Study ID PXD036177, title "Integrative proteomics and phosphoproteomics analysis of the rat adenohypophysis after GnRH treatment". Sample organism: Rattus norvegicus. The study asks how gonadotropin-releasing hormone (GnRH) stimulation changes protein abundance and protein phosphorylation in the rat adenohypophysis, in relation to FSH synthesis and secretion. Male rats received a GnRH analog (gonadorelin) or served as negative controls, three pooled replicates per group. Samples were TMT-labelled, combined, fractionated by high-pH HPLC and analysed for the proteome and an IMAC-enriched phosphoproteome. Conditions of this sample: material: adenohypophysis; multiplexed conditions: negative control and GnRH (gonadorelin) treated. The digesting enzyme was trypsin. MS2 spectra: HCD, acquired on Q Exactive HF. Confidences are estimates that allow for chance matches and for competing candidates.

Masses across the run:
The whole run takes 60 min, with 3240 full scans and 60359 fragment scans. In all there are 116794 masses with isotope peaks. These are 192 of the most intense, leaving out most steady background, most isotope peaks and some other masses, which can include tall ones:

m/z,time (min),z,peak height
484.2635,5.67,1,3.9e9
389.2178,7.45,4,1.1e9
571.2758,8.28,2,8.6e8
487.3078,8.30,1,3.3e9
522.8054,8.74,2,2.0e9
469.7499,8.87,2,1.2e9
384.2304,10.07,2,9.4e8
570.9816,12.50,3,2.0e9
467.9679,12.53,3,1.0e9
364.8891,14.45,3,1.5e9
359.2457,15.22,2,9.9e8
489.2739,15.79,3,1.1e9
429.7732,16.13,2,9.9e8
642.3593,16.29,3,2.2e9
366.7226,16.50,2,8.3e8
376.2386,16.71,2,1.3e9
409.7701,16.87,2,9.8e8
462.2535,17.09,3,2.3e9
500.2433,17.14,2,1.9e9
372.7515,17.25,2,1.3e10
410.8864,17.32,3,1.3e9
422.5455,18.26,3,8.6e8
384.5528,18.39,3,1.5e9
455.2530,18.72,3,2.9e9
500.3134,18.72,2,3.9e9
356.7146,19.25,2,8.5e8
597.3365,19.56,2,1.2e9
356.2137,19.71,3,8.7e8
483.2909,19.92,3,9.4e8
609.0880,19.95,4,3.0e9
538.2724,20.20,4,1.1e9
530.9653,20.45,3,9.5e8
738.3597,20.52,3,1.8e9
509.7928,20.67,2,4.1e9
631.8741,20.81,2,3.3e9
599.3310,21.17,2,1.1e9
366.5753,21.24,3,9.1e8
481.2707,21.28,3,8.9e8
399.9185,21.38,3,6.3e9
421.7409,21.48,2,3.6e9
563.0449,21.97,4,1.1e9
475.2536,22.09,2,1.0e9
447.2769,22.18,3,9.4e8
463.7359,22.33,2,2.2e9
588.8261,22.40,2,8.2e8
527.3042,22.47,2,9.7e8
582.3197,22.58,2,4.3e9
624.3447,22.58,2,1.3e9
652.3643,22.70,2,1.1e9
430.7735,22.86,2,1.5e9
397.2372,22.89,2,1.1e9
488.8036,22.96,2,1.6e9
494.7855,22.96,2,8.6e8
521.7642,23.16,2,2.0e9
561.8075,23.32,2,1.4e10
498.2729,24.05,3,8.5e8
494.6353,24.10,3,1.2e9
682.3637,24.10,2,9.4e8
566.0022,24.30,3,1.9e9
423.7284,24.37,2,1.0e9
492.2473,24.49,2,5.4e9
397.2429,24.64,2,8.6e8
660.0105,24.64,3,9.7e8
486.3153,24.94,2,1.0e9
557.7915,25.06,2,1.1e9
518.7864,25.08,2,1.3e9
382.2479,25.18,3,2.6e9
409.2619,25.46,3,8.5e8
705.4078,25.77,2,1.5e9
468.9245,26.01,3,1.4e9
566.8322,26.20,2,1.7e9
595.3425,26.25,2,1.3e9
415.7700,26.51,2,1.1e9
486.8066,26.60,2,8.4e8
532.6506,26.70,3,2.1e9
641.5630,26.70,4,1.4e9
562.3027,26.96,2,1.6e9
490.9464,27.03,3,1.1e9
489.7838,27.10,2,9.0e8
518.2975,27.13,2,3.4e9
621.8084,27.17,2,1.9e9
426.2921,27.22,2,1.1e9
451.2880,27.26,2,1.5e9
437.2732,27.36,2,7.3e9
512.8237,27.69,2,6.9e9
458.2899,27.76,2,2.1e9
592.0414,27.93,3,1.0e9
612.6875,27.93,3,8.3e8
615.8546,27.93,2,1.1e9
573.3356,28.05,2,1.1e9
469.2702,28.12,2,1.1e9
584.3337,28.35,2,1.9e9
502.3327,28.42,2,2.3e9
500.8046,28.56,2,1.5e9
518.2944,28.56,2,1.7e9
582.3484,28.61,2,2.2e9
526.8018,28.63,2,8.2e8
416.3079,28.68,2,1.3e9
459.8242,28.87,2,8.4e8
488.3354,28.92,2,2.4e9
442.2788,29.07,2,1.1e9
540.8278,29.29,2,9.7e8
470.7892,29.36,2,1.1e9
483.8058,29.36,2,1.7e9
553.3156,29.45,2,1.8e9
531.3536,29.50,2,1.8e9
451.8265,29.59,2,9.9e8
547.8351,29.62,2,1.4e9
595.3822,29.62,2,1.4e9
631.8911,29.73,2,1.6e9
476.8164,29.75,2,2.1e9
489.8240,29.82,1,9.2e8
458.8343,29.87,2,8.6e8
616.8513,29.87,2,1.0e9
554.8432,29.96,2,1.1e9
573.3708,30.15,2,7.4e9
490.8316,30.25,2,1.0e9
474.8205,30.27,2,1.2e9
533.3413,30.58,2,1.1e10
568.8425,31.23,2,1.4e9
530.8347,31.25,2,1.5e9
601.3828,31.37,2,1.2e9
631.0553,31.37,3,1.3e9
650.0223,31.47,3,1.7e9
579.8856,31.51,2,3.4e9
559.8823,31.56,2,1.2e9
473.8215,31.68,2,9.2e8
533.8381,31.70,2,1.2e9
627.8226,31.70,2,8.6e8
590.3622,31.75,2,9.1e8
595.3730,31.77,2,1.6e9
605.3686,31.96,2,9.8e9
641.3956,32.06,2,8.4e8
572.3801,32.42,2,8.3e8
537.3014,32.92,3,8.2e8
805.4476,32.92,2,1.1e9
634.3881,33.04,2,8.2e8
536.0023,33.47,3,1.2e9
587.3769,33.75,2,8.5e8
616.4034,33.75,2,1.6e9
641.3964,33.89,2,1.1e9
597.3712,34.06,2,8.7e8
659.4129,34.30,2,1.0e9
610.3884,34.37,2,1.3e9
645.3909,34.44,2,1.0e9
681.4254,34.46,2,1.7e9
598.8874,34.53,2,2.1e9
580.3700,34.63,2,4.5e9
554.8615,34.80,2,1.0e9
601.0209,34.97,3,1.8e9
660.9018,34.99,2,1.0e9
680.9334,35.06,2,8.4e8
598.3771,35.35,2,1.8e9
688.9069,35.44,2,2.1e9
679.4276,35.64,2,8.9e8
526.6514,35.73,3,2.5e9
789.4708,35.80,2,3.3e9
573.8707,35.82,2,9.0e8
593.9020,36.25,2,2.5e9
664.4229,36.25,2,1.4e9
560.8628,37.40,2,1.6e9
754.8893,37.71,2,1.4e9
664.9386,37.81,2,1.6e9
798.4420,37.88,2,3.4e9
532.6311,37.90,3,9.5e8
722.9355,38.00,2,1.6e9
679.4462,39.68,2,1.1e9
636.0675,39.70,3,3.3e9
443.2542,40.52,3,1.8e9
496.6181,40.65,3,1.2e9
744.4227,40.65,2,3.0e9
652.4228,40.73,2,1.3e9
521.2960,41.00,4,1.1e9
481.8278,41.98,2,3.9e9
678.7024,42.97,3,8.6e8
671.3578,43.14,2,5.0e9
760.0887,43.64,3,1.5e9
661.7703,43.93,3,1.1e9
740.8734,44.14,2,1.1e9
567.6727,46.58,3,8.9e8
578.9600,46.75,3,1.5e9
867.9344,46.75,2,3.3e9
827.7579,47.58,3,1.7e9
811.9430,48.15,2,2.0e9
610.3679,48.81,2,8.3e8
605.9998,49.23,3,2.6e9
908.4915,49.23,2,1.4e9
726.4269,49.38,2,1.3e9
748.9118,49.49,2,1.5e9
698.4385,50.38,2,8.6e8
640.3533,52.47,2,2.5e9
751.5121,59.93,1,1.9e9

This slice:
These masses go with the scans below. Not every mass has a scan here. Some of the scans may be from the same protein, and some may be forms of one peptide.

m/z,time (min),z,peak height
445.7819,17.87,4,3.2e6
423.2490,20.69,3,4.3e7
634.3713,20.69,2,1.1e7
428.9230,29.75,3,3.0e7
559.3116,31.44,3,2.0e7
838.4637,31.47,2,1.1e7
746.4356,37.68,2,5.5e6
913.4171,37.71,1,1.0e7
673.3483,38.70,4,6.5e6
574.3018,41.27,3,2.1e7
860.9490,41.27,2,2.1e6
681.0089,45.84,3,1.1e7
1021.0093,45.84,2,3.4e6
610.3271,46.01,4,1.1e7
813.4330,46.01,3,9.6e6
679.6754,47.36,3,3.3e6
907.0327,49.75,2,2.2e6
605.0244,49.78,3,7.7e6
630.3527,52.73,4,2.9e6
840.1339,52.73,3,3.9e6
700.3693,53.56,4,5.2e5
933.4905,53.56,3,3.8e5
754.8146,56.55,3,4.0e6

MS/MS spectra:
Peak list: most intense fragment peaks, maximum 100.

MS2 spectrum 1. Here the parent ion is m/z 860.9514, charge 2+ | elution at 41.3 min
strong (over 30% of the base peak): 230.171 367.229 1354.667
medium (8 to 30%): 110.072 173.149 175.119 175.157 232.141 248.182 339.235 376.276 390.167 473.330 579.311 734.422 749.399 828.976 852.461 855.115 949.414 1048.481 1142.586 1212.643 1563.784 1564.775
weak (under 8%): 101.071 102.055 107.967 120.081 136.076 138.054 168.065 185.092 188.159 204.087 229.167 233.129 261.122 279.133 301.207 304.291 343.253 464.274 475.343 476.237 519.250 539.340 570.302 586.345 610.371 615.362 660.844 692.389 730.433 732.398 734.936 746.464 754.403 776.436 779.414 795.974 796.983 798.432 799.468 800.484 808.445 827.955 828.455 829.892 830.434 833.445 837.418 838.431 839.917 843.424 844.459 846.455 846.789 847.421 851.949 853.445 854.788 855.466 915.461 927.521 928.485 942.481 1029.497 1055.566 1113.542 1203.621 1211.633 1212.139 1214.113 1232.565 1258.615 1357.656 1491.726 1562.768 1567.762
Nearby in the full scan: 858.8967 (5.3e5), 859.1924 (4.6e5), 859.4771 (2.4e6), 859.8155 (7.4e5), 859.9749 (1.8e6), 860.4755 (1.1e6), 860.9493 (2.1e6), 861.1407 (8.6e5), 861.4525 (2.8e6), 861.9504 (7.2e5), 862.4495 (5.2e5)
Peak labels: 367.229 (b1); 230.171 (cleaved tag); 1354.667 (y12); 339.235 (a1); 579.311 (b3); 1142.586 (y10); 110.072 (imm. H); 232.141 (y2); 175.119 (y1); 136.076 (imm. Y); 942.481 (b6); 779.414 (b5); 851.949 (precursor-H2O^2); 120.081 (imm. F); 692.389 (b4); 1029.497 (y9); 519.250 (y5); 1055.566 (b7); 464.274 (b2); 102.055 (imm. E)
Top hit: (+229.16)-HPDISYIFGTEGR
Probability correct: 0.99
Lower-ranked matches: -

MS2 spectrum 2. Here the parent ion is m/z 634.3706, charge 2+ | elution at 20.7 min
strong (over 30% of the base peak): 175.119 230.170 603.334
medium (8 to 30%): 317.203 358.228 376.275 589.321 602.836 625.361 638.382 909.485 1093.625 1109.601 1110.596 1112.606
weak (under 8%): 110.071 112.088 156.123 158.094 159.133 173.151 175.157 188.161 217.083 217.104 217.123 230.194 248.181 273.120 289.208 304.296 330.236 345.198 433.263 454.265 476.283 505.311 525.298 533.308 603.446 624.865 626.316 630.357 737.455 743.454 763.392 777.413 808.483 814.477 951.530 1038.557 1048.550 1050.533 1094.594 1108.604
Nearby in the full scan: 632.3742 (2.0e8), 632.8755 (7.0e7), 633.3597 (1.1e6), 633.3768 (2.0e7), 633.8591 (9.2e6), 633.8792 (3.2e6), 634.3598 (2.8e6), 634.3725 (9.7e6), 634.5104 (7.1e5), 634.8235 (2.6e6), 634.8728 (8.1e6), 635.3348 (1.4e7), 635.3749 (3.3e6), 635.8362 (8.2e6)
Peak labels: 230.170 (cleaved tag); 175.119 (y1); 1093.625 (b9); 625.361 (precursor-H2O^2); 317.203 (b1); 638.382 (b4); 814.477 (y8); 737.455 (b5); 951.530 (y9); 525.298 (b3); 273.120 (y2-NH3); 433.263 (b7^2); 630.357 (y6); 808.483 (b6); 454.265 (b2); 110.071 (imm. H); 743.454 (y7); 112.088 (imm. R-NH3); 289.208 (a1); 158.094 (y1-NH3)
Top hit: (+229.16)-SHALVAGIDR
Probability correct: 0.99
Lower-ranked matches: -

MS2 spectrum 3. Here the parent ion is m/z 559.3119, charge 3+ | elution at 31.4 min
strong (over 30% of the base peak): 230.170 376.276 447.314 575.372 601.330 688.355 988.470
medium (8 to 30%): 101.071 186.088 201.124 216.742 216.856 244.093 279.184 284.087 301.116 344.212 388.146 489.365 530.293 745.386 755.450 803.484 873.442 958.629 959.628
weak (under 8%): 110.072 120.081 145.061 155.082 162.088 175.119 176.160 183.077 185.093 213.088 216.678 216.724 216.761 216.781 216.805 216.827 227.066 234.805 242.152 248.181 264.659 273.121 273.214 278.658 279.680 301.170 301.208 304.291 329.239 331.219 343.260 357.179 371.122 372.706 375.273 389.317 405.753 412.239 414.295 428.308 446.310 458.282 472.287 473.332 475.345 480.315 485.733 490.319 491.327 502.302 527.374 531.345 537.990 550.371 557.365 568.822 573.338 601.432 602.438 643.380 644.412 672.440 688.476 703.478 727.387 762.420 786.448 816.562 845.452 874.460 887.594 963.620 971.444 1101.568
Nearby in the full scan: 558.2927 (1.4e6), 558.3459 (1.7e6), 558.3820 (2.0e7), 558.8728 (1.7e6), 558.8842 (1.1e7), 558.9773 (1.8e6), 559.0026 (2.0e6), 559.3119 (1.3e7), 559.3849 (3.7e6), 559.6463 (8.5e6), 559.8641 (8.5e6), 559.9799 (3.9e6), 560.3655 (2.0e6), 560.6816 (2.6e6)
Peak labels: 447.314 (y2); 376.276 (y1); 988.470 (b7); 601.330 (b3); 575.372 (y3); 230.170 (cleaved tag); 530.293 (b2); 101.071 (imm. Q); 745.386 (b5); 344.212 (b1); 388.146 (int(SGQD)); 873.442 (b6); 244.093 (int(QD)); 803.484 (y5); 301.116 (int(GQD)); 186.088 (int(GQ)); 273.121 (int(SGQ)); 502.302 (a2); 557.365 (y3-H2O); 971.444 (b7-NH3); 845.452 (a6); 573.338 (a3); 279.680 (y3-NH3^2); 242.152 (int(LQ)); 145.061 (int(SG)); 357.179 (int(QDL))
Top hit: (+229.16)-NWASGQDLQAK(+229.16)
Probability correct: 0.99
Lower-ranked matches: -

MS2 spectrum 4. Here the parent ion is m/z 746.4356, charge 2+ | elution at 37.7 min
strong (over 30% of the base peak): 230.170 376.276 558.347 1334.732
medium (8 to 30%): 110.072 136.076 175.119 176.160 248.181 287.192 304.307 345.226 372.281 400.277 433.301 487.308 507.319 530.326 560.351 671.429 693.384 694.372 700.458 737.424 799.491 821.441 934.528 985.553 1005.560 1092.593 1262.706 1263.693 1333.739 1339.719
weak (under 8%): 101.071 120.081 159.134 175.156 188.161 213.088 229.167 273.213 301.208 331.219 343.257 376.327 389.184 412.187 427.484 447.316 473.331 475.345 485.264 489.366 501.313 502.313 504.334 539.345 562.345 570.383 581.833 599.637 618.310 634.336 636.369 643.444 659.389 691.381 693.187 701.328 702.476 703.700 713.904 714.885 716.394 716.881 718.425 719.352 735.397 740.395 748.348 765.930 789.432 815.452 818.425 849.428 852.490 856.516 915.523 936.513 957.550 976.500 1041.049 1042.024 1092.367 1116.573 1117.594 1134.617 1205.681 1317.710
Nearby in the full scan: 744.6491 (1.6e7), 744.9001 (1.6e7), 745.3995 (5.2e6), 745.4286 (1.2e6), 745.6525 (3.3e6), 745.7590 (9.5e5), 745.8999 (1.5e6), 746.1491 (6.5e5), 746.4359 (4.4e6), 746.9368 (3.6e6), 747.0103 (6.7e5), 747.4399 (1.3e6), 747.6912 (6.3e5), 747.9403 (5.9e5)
Peak labels: 230.170 (cleaved tag); 376.276 (y1); 558.347 (b4); 693.384 (y4); 400.277 (b2); 799.491 (b6); 671.429 (b5); 507.319 (y2); 737.424 (precursor-H2O^2); 487.308 (b3); 1092.593 (y8); 985.553 (b8); 821.441 (y5); 287.192 (b1); 372.281 (a2); 934.528 (y6); 1005.560 (y7); 856.516 (b7); 1205.681 (y9); 101.071 (imm. Q)
Top hit: (+229.16)-GISALQGEMK(+229.16)
Probability correct: 0.99
Lower-ranked matches: -

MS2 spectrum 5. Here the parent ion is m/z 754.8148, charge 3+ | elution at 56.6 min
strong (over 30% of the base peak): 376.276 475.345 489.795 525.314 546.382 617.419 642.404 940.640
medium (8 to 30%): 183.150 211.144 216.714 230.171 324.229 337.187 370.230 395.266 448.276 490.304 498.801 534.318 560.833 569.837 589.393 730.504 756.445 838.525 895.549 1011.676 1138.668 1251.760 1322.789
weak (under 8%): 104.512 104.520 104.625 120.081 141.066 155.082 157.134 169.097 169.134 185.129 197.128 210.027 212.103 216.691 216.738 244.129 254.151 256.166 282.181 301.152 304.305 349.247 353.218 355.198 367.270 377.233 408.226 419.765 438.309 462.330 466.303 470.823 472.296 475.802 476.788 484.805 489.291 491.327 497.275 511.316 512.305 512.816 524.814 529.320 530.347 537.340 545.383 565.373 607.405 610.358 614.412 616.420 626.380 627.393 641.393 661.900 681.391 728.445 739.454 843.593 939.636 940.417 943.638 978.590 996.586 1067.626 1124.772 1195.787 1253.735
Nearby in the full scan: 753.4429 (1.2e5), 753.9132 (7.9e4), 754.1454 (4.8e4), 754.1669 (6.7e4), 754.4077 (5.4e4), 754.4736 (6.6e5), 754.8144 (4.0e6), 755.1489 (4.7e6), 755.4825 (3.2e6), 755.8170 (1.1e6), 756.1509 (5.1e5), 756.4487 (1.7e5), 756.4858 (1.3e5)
Peak labels: 940.640 (y7); 642.404 (b4); 617.419 (y4); 546.382 (y3); 376.276 (y1); 475.345 (y2); 1138.668 (b10); 730.504 (y5); 211.144 (int(LP)); 1011.676 (y8); 183.150 (int(LP-CO)); 1322.789 (b12); 838.525 (b6); 1251.760 (b11); 324.229 (int(PII)); 395.266 (int(IAPI)); 230.171 (cleaved tag); 895.549 (b7); 466.303 (int(PIIAA)); 470.823 (y7^2); 282.181 (int(IAP)); 1124.772 (y9); 978.590 (b8-H2O); 996.586 (b8); 1067.626 (b9); 843.593 (y6); 529.320 (b3); 254.151 (int(PVG)); 185.129 (int(AI)); 497.275 (int(PVGTAA)); 256.166 (int(AAI)); 565.373 (int(PIIAAV)); 355.198 (int(PVGT)); 353.218 (int(AIAP)); 301.152 (int(GTAA)); 614.412 (a4); 169.097 (int(AP)); 169.134 (int(PV-CO)); 1195.787 (y10); 197.128 (int(PV)); 472.296 (b2); 157.134 (int(AI-CO)); 244.129 (int(TAA)); 739.454 (b5)
Top hit: (+229.16)-ELGLPVGTAAIAPIIAAVK(+229.16)
Probability correct: 0.99
Lower-ranked matches: -

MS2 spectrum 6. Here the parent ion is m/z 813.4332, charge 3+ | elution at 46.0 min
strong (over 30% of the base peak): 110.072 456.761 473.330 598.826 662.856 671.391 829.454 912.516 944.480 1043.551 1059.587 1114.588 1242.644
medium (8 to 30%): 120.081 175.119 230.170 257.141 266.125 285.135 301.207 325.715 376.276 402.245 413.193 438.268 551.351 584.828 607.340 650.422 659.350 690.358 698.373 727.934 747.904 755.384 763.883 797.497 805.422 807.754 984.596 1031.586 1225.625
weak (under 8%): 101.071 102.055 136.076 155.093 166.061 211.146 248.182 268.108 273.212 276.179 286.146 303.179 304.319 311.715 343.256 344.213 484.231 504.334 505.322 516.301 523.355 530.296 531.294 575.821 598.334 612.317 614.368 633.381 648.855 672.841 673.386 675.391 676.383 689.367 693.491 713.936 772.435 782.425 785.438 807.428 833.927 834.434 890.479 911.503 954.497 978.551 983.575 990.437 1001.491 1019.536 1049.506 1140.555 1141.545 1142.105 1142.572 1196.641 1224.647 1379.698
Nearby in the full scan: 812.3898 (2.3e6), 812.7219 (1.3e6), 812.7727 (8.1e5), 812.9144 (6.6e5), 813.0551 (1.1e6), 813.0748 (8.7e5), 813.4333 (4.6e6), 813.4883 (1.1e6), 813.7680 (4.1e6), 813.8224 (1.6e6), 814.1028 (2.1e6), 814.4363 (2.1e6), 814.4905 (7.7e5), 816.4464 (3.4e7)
Peak labels: 110.072 (imm. H); 1114.588 (y10); 912.516 (b6); 829.454 (y7); 662.856 (b9^2); 944.480 (y8); 1059.587 (b7); 456.761 (b6^2); 1043.551 (y9); 1242.644 (y11); 598.826 (b8^2); 698.373 (b10^2); 650.422 (b4); 175.119 (y1); 551.351 (b3); 285.135 (int(FH)); 1225.625 (y11-NH3); 230.170 (cleaved tag); 438.268 (b2); 120.081 (imm. F); 690.358 (y12^2); 807.754 (precursor-NH3^3); 301.207 (b1); 266.125 (int(HQ)); 1031.586 (a7); 805.422 (b12^2); 659.350 (y5); 325.715 (b4^2); 763.883 (y13^2); 797.497 (b5); 402.245 (y3); 747.904 (b11^2); 413.193 (int(FHQ)); 257.141 (y4-H2O^2); 755.384 (y13-NH3^2); 1224.647 (y11-H2O); 276.179 (b3^2); 303.179 (y2); 531.294 (y4); 807.428 (precursor-H2O^3); 1379.698 (y12); 530.296 (b7^2); 772.435 (y6); 101.071 (imm. Q); 1196.641 (b8); 834.434 (b13^2 isotope); 954.497 (b15^2); 484.231 (int(FHQA)); 273.212 (a1); 102.055 (imm. E); 523.355 (a3); 689.367 (b10-H2O^2); 833.927 (b13^2); 890.479 (b14^2)
Top hit: (+229.16)-AHLVFDFHQAVDGLQEVQR
Probability correct: 0.99
Lower-ranked matches: -

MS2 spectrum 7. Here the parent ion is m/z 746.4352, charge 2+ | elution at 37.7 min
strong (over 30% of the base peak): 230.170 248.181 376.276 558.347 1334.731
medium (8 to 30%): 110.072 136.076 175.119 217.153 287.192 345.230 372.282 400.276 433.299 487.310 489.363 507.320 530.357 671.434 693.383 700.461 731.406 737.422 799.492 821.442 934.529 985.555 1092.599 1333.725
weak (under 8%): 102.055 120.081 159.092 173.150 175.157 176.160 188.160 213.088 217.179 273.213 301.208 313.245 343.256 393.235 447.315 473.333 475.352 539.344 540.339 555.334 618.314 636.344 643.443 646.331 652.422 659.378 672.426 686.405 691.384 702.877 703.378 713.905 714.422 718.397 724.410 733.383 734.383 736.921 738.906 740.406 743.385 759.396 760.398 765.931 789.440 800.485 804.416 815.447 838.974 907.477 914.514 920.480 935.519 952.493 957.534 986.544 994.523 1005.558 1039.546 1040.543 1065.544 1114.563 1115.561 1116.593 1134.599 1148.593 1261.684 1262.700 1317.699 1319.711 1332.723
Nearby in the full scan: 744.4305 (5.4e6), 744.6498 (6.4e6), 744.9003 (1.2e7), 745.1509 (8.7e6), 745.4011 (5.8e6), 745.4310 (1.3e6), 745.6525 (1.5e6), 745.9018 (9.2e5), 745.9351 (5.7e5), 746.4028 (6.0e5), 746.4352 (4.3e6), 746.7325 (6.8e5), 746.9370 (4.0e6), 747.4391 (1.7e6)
Same precursor as scan 4 and at about the same time. The peaks in common include that scan's b8, y1, y2, y4, y5, y6, y7 and y8.
Peak labels: 230.170 (cleaved tag); 376.276 (y1); 558.347 (b4); 737.422 (precursor-H2O^2); 693.383 (y4); 400.276 (b2); 671.434 (b5); 1092.599 (y8); 799.492 (b6); 487.310 (b3); 821.442 (y5); 287.192 (b1); 985.555 (b8); 507.320 (y2); 934.529 (y6); 372.282 (a2); 1116.593 (b9); 1005.558 (y7); 804.416 (y5-NH3); 540.339 (b4-H2O); 102.055 (imm. E)
Top hit: (+229.16)-GISALQGEMK(+229.16)
Probability correct: 0.99
Lower-ranked matches: -

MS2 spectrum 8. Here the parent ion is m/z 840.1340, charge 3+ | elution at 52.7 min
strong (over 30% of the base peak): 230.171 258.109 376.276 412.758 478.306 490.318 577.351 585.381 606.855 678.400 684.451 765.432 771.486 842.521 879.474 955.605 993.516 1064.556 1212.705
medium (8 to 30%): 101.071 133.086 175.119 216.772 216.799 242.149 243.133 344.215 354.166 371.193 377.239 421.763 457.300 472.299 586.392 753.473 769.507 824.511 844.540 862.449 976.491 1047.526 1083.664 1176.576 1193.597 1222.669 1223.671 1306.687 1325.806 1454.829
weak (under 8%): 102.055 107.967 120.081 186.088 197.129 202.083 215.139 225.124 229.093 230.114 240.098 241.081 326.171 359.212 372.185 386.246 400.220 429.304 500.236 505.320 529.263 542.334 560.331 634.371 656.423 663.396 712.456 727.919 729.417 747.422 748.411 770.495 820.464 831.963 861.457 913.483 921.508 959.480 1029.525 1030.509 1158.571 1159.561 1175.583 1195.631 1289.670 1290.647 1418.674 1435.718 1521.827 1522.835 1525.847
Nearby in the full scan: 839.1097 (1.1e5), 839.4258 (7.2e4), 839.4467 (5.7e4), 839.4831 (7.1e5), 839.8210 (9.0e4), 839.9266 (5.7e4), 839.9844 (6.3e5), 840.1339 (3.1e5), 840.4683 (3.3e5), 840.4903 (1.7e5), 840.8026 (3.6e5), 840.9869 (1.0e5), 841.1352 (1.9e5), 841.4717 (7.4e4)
Peak labels: 842.521 (b6); 955.605 (b7); 684.451 (b4); 577.351 (y3); 765.432 (y5); 678.400 (y4); 258.109 (int(QE)); 993.516 (y7); 376.276 (y1); 1064.556 (y8); 230.171 (cleaved tag); 879.474 (y6); 490.318 (y2); 1212.705 (b9); 771.486 (b5); 585.381 (b3); 1083.664 (b8); 1193.597 (y9); 824.511 (b6-H2O); 242.149 (int(LQ)); 1047.526 (y8-NH3); 371.193 (int(LQE)); 976.491 (y7-NH3); 753.473 (b5-H2O); 243.133 (int(EL)); 1176.576 (y9-NH3); 101.071 (imm. Q); 472.299 (b2); 862.449 (y6-NH3); 1454.829 (b11); 1306.687 (y10); 225.124 (int(EL-H2O)); 215.139 (int(EL-CO)); 748.411 (y5-NH3); 747.422 (y5-H2O); 102.055 (imm. E); 229.093 (int(NN)); 359.212 (b1); 400.220 (int(SALQ)); 240.098 (int(QE-H2O)); 202.083 (int(NS)); 1175.583 (y9-H2O); 560.331 (y3-NH3); 861.457 (y6-H2O); 186.088 (int(AN)); 1435.718 (y11); 500.236 (int(QELE)); 230.114 (int(QE-CO))
Top hit: (+229.16)-ELLVSALQELEANNSTSNK(+229.16)
Probability correct: 0.99
Lower-ranked matches: -

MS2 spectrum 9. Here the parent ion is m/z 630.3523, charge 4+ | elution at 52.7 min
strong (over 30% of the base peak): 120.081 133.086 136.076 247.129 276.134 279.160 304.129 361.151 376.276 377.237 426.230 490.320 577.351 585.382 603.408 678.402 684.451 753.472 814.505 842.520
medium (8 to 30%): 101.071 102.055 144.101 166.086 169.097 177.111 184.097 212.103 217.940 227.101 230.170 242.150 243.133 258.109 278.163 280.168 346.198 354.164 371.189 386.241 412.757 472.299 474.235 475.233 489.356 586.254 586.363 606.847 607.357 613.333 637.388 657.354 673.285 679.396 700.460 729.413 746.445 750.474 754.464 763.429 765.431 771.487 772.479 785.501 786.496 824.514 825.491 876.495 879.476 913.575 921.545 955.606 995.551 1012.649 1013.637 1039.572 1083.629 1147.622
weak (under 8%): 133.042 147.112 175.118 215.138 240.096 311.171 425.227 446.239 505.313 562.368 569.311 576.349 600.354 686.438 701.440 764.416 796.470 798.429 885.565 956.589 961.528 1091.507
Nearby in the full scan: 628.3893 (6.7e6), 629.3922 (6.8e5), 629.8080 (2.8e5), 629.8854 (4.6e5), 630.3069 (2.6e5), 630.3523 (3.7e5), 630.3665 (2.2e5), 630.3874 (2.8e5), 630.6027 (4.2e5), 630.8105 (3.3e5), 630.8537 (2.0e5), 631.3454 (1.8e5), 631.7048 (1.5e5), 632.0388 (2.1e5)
Same neutral mass as scan 8, at another charge and at about the same time. Shared peaks include that scan's b6, b7, y1, y2, y3, y4, y5 and y6.
Peak labels: 577.351 (y3); 842.520 (b6); 376.276 (y1); 490.320 (y2); 585.382 (b3); 678.402 (y4); 684.451 (b4); 753.472 (b5-H2O); 771.487 (b5); 230.170 (cleaved tag); 955.606 (b7); 824.514 (b6-H2O); 472.299 (b2); 101.071 (imm. Q); 879.476 (y6); 765.431 (y5); 102.055 (imm. E)
Top hit: (+229.16)-ELLVSALQELEANNSTSNK(+229.16)
Probability correct: 0.99
Lower-ranked matches: -

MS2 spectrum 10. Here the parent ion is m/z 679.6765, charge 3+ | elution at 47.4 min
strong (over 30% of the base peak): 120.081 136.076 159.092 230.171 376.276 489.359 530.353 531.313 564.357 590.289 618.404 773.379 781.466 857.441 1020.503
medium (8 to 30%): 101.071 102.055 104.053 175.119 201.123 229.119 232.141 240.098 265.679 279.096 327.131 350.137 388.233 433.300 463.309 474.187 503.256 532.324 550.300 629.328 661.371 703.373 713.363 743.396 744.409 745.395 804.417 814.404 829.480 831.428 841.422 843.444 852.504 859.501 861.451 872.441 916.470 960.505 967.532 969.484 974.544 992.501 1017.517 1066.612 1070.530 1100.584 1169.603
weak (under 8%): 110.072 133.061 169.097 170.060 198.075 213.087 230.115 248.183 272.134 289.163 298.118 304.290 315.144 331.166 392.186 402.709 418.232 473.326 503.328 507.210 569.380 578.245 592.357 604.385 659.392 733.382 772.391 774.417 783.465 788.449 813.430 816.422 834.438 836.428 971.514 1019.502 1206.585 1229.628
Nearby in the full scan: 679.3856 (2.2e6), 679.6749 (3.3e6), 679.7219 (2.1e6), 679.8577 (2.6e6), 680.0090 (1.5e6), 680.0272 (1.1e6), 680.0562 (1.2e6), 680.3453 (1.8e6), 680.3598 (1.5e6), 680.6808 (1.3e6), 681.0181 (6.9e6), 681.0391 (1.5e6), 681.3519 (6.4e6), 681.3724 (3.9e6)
Peak labels: 136.076 (imm. Y); 159.092 (imm. W); 230.171 (cleaved tag); 531.313 (b3); 857.441 (b6); 590.289 (y5); 1020.503 (b7); 831.428 (y7); 175.119 (y1); 703.373 (y6); 1017.517 (y8); 388.233 (y3); 814.404 (y7-NH3); 743.396 (b5); 104.053 (imm. M); 101.071 (imm. Q); 992.501 (a7); 503.256 (y4); 327.131 (int(PDN)); 272.134 (y2-NH3); 418.232 (b2); 503.328 (a3); 813.430 (y7-H2O); 1206.585 (b8); 289.163 (y2)
Top hit: (+229.16)-MGLPDNYWQLSDVNR
Probability correct: 0.99
Lower-ranked matches: -

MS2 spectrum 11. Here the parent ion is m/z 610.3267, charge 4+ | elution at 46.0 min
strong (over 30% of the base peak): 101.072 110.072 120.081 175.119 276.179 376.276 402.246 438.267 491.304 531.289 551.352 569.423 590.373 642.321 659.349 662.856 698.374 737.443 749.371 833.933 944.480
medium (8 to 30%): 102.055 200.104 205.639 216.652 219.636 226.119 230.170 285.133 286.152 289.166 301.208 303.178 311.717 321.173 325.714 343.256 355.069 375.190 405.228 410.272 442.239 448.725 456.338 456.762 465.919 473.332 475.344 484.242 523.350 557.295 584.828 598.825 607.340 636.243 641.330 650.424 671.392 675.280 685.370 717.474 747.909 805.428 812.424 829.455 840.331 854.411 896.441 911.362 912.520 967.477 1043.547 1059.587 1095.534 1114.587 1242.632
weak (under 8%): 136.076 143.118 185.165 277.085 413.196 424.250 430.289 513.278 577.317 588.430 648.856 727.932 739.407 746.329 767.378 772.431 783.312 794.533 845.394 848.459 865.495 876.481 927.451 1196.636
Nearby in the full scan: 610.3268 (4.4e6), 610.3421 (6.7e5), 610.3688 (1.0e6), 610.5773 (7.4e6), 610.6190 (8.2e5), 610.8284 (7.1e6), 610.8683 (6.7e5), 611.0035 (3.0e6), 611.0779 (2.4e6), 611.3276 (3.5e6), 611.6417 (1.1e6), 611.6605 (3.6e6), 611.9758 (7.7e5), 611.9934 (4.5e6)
The same neutral mass as scan 6, in a different charge state and at about the same time. Shared peaks include that scan's y3, y4, y5, y6, y7, y8, y9 and y10.
Peak labels: 438.267 (b2); 120.081 (imm. F); 659.349 (y5); 531.289 (y4); 110.072 (imm. H); 101.072 (imm. Q); 662.856 (b9^2); 698.374 (b10^2); 402.246 (y3); 833.933 (b13^2); 551.352 (b3); 276.179 (b3^2); 175.119 (y1); 642.321 (y5-NH3); 944.480 (y8); 829.455 (y7); 598.825 (b8^2); 912.520 (b6); 303.178 (y2); 442.239 (b9^3); 456.762 (b6^2); 230.170 (cleaved tag); 321.173 (y5-H2O^2); 1059.587 (b7); 325.714 (b4^2); 805.428 (b12^2); 465.919 (b10^3); 219.636 (b2^2); 1114.587 (y10); 200.104 (int(QA)); 747.909 (b11^2); 286.152 (y2-NH3); 650.424 (b4); 1043.547 (y9); 301.208 (b1); 102.055 (imm. E); 285.133 (int(FH)); 812.424 (y7-NH3); 641.330 (y5-H2O); 523.350 (a3); 410.272 (a2); 513.278 (y4-H2O); 772.431 (y6); 927.451 (y8-NH3); 413.196 (int(FHQ)); 1196.636 (b8)
Top hit: (+229.16)-AHLVFDFHQAVDGLQEVQR
Probability correct: 0.99
Lower-ranked matches: -

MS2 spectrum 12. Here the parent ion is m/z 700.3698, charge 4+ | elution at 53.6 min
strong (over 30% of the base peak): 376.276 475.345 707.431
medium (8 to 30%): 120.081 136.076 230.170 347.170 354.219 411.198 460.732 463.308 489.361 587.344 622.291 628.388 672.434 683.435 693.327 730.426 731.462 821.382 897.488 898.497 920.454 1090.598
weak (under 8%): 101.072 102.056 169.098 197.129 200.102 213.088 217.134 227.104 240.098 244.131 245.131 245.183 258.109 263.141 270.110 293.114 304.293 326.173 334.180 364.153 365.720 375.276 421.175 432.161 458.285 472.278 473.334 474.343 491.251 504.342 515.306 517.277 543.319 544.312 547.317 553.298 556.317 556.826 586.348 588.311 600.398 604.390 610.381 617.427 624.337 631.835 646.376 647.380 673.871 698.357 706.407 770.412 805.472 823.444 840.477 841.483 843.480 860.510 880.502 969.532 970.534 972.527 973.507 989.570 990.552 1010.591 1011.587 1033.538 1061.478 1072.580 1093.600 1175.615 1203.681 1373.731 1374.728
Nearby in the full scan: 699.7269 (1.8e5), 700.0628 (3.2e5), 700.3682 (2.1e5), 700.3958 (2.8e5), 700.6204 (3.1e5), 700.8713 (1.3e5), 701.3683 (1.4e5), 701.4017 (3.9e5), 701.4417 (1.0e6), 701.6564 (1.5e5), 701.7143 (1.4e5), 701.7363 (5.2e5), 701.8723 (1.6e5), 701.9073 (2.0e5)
Peak labels: 376.276 (y1); 821.382 (b5); 230.170 (cleaved tag); 489.361 (y2); 920.454 (b6); 136.076 (imm. Y); 693.327 (b4); 1090.598 (y7); 622.291 (b3); 731.462 (y4); 101.072 (imm. Q); 600.398 (y3-NH3); 364.153 (int(AYE)); 860.510 (y5); 1072.580 (y7-H2O); 1033.538 (b7); 421.175 (int(YEQ)); 245.183 (y2^2); 491.251 (b2); 843.480 (y5-NH3); 102.056 (imm. E); 1203.681 (y8); 972.527 (y6-NH3); 1175.615 (b9)
Top hit: (+229.16)-TC(+57.02)MAQVIAAYEQLTEENQIK(+229.16)
Probability correct: 0.99
Lower-ranked matches: -

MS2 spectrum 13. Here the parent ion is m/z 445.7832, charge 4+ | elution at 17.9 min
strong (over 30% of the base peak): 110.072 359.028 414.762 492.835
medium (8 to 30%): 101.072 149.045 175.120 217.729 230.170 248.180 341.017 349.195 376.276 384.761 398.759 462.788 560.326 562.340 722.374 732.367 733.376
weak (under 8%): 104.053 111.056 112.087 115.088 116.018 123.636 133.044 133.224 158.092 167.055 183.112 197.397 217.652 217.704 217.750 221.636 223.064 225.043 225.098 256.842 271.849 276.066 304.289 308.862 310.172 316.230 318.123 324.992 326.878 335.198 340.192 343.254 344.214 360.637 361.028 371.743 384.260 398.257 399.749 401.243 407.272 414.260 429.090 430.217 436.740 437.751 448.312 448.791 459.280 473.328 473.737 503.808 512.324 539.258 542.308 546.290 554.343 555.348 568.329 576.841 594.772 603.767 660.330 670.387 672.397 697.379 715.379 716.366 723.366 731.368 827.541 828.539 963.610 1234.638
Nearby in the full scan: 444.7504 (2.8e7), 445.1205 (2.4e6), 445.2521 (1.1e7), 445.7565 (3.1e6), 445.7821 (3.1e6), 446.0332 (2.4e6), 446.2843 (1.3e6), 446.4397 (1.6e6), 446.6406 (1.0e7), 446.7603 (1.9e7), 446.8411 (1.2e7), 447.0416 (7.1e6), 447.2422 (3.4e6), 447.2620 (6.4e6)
Peak labels: 110.072 (imm. H); 492.835 (y5^2); 376.276 (y1); 349.195 (b5^2); 560.326 (b4); 230.170 (cleaved tag); 697.379 (b5); 473.328 (y2); 340.192 (b5-H2O^2); 542.308 (b4-H2O); 459.280 (b3)
Top hit: (+229.16)-TGATHVPGK(+229.16)PK(+229.16)
Probability correct: 0.98
Lower-ranked matches: -

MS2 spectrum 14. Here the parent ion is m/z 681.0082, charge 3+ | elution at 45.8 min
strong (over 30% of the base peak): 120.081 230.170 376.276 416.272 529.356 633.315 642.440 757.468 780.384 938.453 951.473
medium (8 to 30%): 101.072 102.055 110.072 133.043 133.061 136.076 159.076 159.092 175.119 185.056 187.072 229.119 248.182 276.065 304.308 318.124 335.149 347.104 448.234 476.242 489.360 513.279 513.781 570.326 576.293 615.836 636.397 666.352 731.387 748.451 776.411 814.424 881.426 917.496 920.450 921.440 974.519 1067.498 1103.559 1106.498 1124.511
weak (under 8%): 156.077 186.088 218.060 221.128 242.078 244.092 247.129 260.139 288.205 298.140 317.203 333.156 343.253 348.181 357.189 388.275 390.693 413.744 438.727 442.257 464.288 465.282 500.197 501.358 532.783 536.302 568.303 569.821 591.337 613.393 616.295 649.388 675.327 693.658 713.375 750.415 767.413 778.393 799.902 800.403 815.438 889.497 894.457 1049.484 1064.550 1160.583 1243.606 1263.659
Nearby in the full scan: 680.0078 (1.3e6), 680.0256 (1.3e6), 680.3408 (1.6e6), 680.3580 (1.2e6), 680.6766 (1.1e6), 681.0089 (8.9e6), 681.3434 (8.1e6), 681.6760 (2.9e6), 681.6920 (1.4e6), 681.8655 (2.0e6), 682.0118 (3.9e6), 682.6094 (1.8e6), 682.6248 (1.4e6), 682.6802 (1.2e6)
Peak labels: 529.356 (b3); 757.468 (b5); 633.315 (y5); 120.081 (imm. F); 642.440 (b4); 780.384 (y6); 938.453 (y8); 416.272 (b2); 230.170 (cleaved tag); 175.119 (y1); 133.043 (imm. C(cam)); 102.055 (imm. E); 187.072 (int(GE)); 917.496 (b6); 974.519 (b7); 448.234 (y3); 335.149 (y2); 881.426 (y7); 1124.511 (y10); 920.450 (y8-H2O); 229.119 (int(LD)); 1103.559 (b8); 576.293 (y4); 159.076 (int(GT)); 101.072 (imm. Q); 276.065 (int(DC(+57.02))); 1106.498 (y10-H2O); 347.104 (int(C(+57.02)GE)); 1067.498 (y9); 318.124 (y2-NH3); 186.088 (int(GQ)); 218.060 (int(C(+57.02)G)); 1049.484 (y9-H2O); 1160.583 (b9); 388.275 (a2); 317.203 (b1); 333.156 (int(FGQ)); 244.092 (int(GEG)); 889.497 (a6); 501.358 (a3); 390.693 (y6^2); 675.327 (precursor-NH3^3)
Top hit: (+229.16)-SVLLDC(+57.02)GEGTFGQLC(+57.02)R
Probability correct: 0.99
Lower-ranked matches: -

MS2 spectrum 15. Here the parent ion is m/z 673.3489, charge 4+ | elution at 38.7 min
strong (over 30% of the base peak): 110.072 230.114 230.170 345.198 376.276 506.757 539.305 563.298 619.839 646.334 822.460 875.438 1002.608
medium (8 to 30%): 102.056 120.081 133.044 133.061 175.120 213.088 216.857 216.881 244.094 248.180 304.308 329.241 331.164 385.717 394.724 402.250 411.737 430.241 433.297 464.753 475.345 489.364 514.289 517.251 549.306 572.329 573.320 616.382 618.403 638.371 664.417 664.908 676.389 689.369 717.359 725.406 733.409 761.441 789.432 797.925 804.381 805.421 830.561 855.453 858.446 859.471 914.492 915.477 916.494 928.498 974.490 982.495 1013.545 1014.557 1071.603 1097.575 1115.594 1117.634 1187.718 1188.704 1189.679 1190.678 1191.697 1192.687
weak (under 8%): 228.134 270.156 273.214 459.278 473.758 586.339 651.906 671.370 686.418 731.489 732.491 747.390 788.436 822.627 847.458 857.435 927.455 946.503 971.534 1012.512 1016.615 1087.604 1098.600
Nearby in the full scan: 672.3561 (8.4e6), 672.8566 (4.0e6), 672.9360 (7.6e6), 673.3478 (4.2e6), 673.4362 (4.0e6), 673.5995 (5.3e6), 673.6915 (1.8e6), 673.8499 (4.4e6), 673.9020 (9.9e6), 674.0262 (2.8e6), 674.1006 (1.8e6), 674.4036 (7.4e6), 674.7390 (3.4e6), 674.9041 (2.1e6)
Peak labels: 822.460 (y7); 110.072 (imm. H); 875.438 (b6); 230.170 (cleaved tag); 563.298 (b8^2); 506.757 (b7^2); 619.839 (b9^2); 539.305 (y4); 646.334 (b4); 133.044 (imm. C(cam)); 725.406 (y6); 638.371 (y5); 974.490 (b15-H2O^2); 676.389 (b10^2); 411.737 (y7^2); 797.925 (b12^2); 402.250 (y3); 175.120 (y1); 805.421 (y7-NH3); 982.495 (y8); 102.056 (imm. E); 733.409 (b11^2); 120.081 (imm. F); 747.390 (b5); 857.435 (b6-H2O); 1012.512 (b7); 270.156 (y4^2)
Top hit: (+229.16)-FGPDTQHLILNENC(+57.02)PSVHNLR
Probability correct: 0.99
Lower-ranked matches: -

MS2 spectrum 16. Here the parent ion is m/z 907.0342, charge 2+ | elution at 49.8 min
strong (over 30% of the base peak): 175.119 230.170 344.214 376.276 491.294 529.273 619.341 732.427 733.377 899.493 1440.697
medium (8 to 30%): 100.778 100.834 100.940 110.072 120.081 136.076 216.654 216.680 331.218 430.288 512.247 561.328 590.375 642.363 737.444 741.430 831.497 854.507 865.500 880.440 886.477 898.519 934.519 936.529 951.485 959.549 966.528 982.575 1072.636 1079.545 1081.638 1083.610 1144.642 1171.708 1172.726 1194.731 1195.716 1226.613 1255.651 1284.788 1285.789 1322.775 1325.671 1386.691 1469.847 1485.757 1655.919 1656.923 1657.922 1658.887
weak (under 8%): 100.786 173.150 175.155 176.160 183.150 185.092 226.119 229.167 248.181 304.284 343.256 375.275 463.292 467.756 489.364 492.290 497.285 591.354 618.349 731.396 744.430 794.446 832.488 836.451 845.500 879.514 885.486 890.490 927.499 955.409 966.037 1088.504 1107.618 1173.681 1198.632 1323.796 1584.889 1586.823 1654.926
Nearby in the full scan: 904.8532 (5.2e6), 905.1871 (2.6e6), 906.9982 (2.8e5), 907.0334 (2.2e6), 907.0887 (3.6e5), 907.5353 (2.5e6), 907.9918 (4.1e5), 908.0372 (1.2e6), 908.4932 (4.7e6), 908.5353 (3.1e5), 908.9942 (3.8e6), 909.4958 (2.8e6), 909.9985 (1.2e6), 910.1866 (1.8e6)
Peak labels: 230.170 (cleaved tag); 529.273 (y4); 175.119 (y1); 619.341 (b3); 732.427 (b4); 344.214 (b1); 1081.638 (y9); 898.519 (precursor-NH3^2); 1171.708 (b8); 512.247 (y4-NH3); 831.497 (b5); 1072.636 (b7); 1285.789 (b9 isotope); 120.081 (imm. F); 959.549 (b6); 982.575 (y8); 1284.788 (b9); 642.363 (y5); 854.507 (y7); 1194.731 (y10); 1322.775 (y11); 1469.847 (y12); 741.430 (y6); 463.292 (a2); 591.354 (a3)
Top hit: (+229.16)-NFQIVQLVIPQER
Probability correct: 0.99
Lower-ranked matches: -

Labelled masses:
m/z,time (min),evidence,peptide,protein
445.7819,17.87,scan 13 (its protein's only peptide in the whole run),(+229.16)-TGATHVPGK(+229.16)PK(+229.16),Btbd8 (rests on one peptide)
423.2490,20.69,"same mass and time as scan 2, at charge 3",(+229.16)-SHALVAGIDR,Rpl27
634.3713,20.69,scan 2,(+229.16)-SHALVAGIDR,Rpl27
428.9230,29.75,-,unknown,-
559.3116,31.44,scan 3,(+229.16)-NWASGQDLQAK(+229.16),Ndufa7
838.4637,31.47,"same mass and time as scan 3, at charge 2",(+229.16)-NWASGQDLQAK(+229.16),Ndufa7
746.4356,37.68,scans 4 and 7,(+229.16)-GISALQGEMK(+229.16),Cog1
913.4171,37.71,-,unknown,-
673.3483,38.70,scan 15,(+229.16)-FGPDTQHLILNENC(+57.02)PSVHNLR,Elac2
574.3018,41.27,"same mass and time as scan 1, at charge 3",(+229.16)-HPDISYIFGTEGR,Nup107
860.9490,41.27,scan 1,(+229.16)-HPDISYIFGTEGR,Nup107
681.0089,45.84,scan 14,(+229.16)-SVLLDC(+57.02)GEGTFGQLC(+57.02)R,Elac2
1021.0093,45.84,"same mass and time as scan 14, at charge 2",(+229.16)-SVLLDC(+57.02)GEGTFGQLC(+57.02)R,Elac2
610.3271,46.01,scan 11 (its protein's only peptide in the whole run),(+229.16)-AHLVFDFHQAVDGLQEVQR,Adss1 (rests on one peptide)
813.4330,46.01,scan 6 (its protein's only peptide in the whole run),(+229.16)-AHLVFDFHQAVDGLQEVQR,Adss1 (rests on one peptide)
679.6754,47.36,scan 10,(+229.16)-MGLPDNYWQLSDVNR,Mtmr7
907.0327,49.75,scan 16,(+229.16)-NFQIVQLVIPQER,Mtmr7
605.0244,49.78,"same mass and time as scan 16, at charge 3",(+229.16)-NFQIVQLVIPQER,Mtmr7
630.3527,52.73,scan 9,(+229.16)-ELLVSALQELEANNSTSNK(+229.16),Cog1
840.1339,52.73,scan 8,(+229.16)-ELLVSALQELEANNSTSNK(+229.16),Cog1
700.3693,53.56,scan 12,(+229.16)-TC(+57.02)MAQVIAAYEQLTEENQIK(+229.16),Cog1
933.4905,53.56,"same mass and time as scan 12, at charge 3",(+229.16)-TC(+57.02)MAQVIAAYEQLTEENQIK(+229.16),Cog1
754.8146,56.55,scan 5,(+229.16)-ELGLPVGTAAIAPIIAAVK(+229.16),Elac2

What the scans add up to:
- Scans 4, 7, 8, 9 and 12: 3 peptides of Conserved oligomeric Golgi complex subunit 1 (Cog1, A0A8I6AFV4). These scans cover residues 328-337, 464-482 and 795-814 of its 1002 residues.
- Scans 5, 14 and 15: 3 peptides of Zinc phosphodiesterase ELAC protein 2 (Elac2, Q8CGS5). These scans cover residues 260-278, 360-380 and 510-525 of its 827 residues.
- Scans 10 and 16: 2 peptides of Myotubularin related protein 7 (Mtmr7, A0A8I6GGY0). These scans cover residues 100-112 and 163-177 of its 684 residues.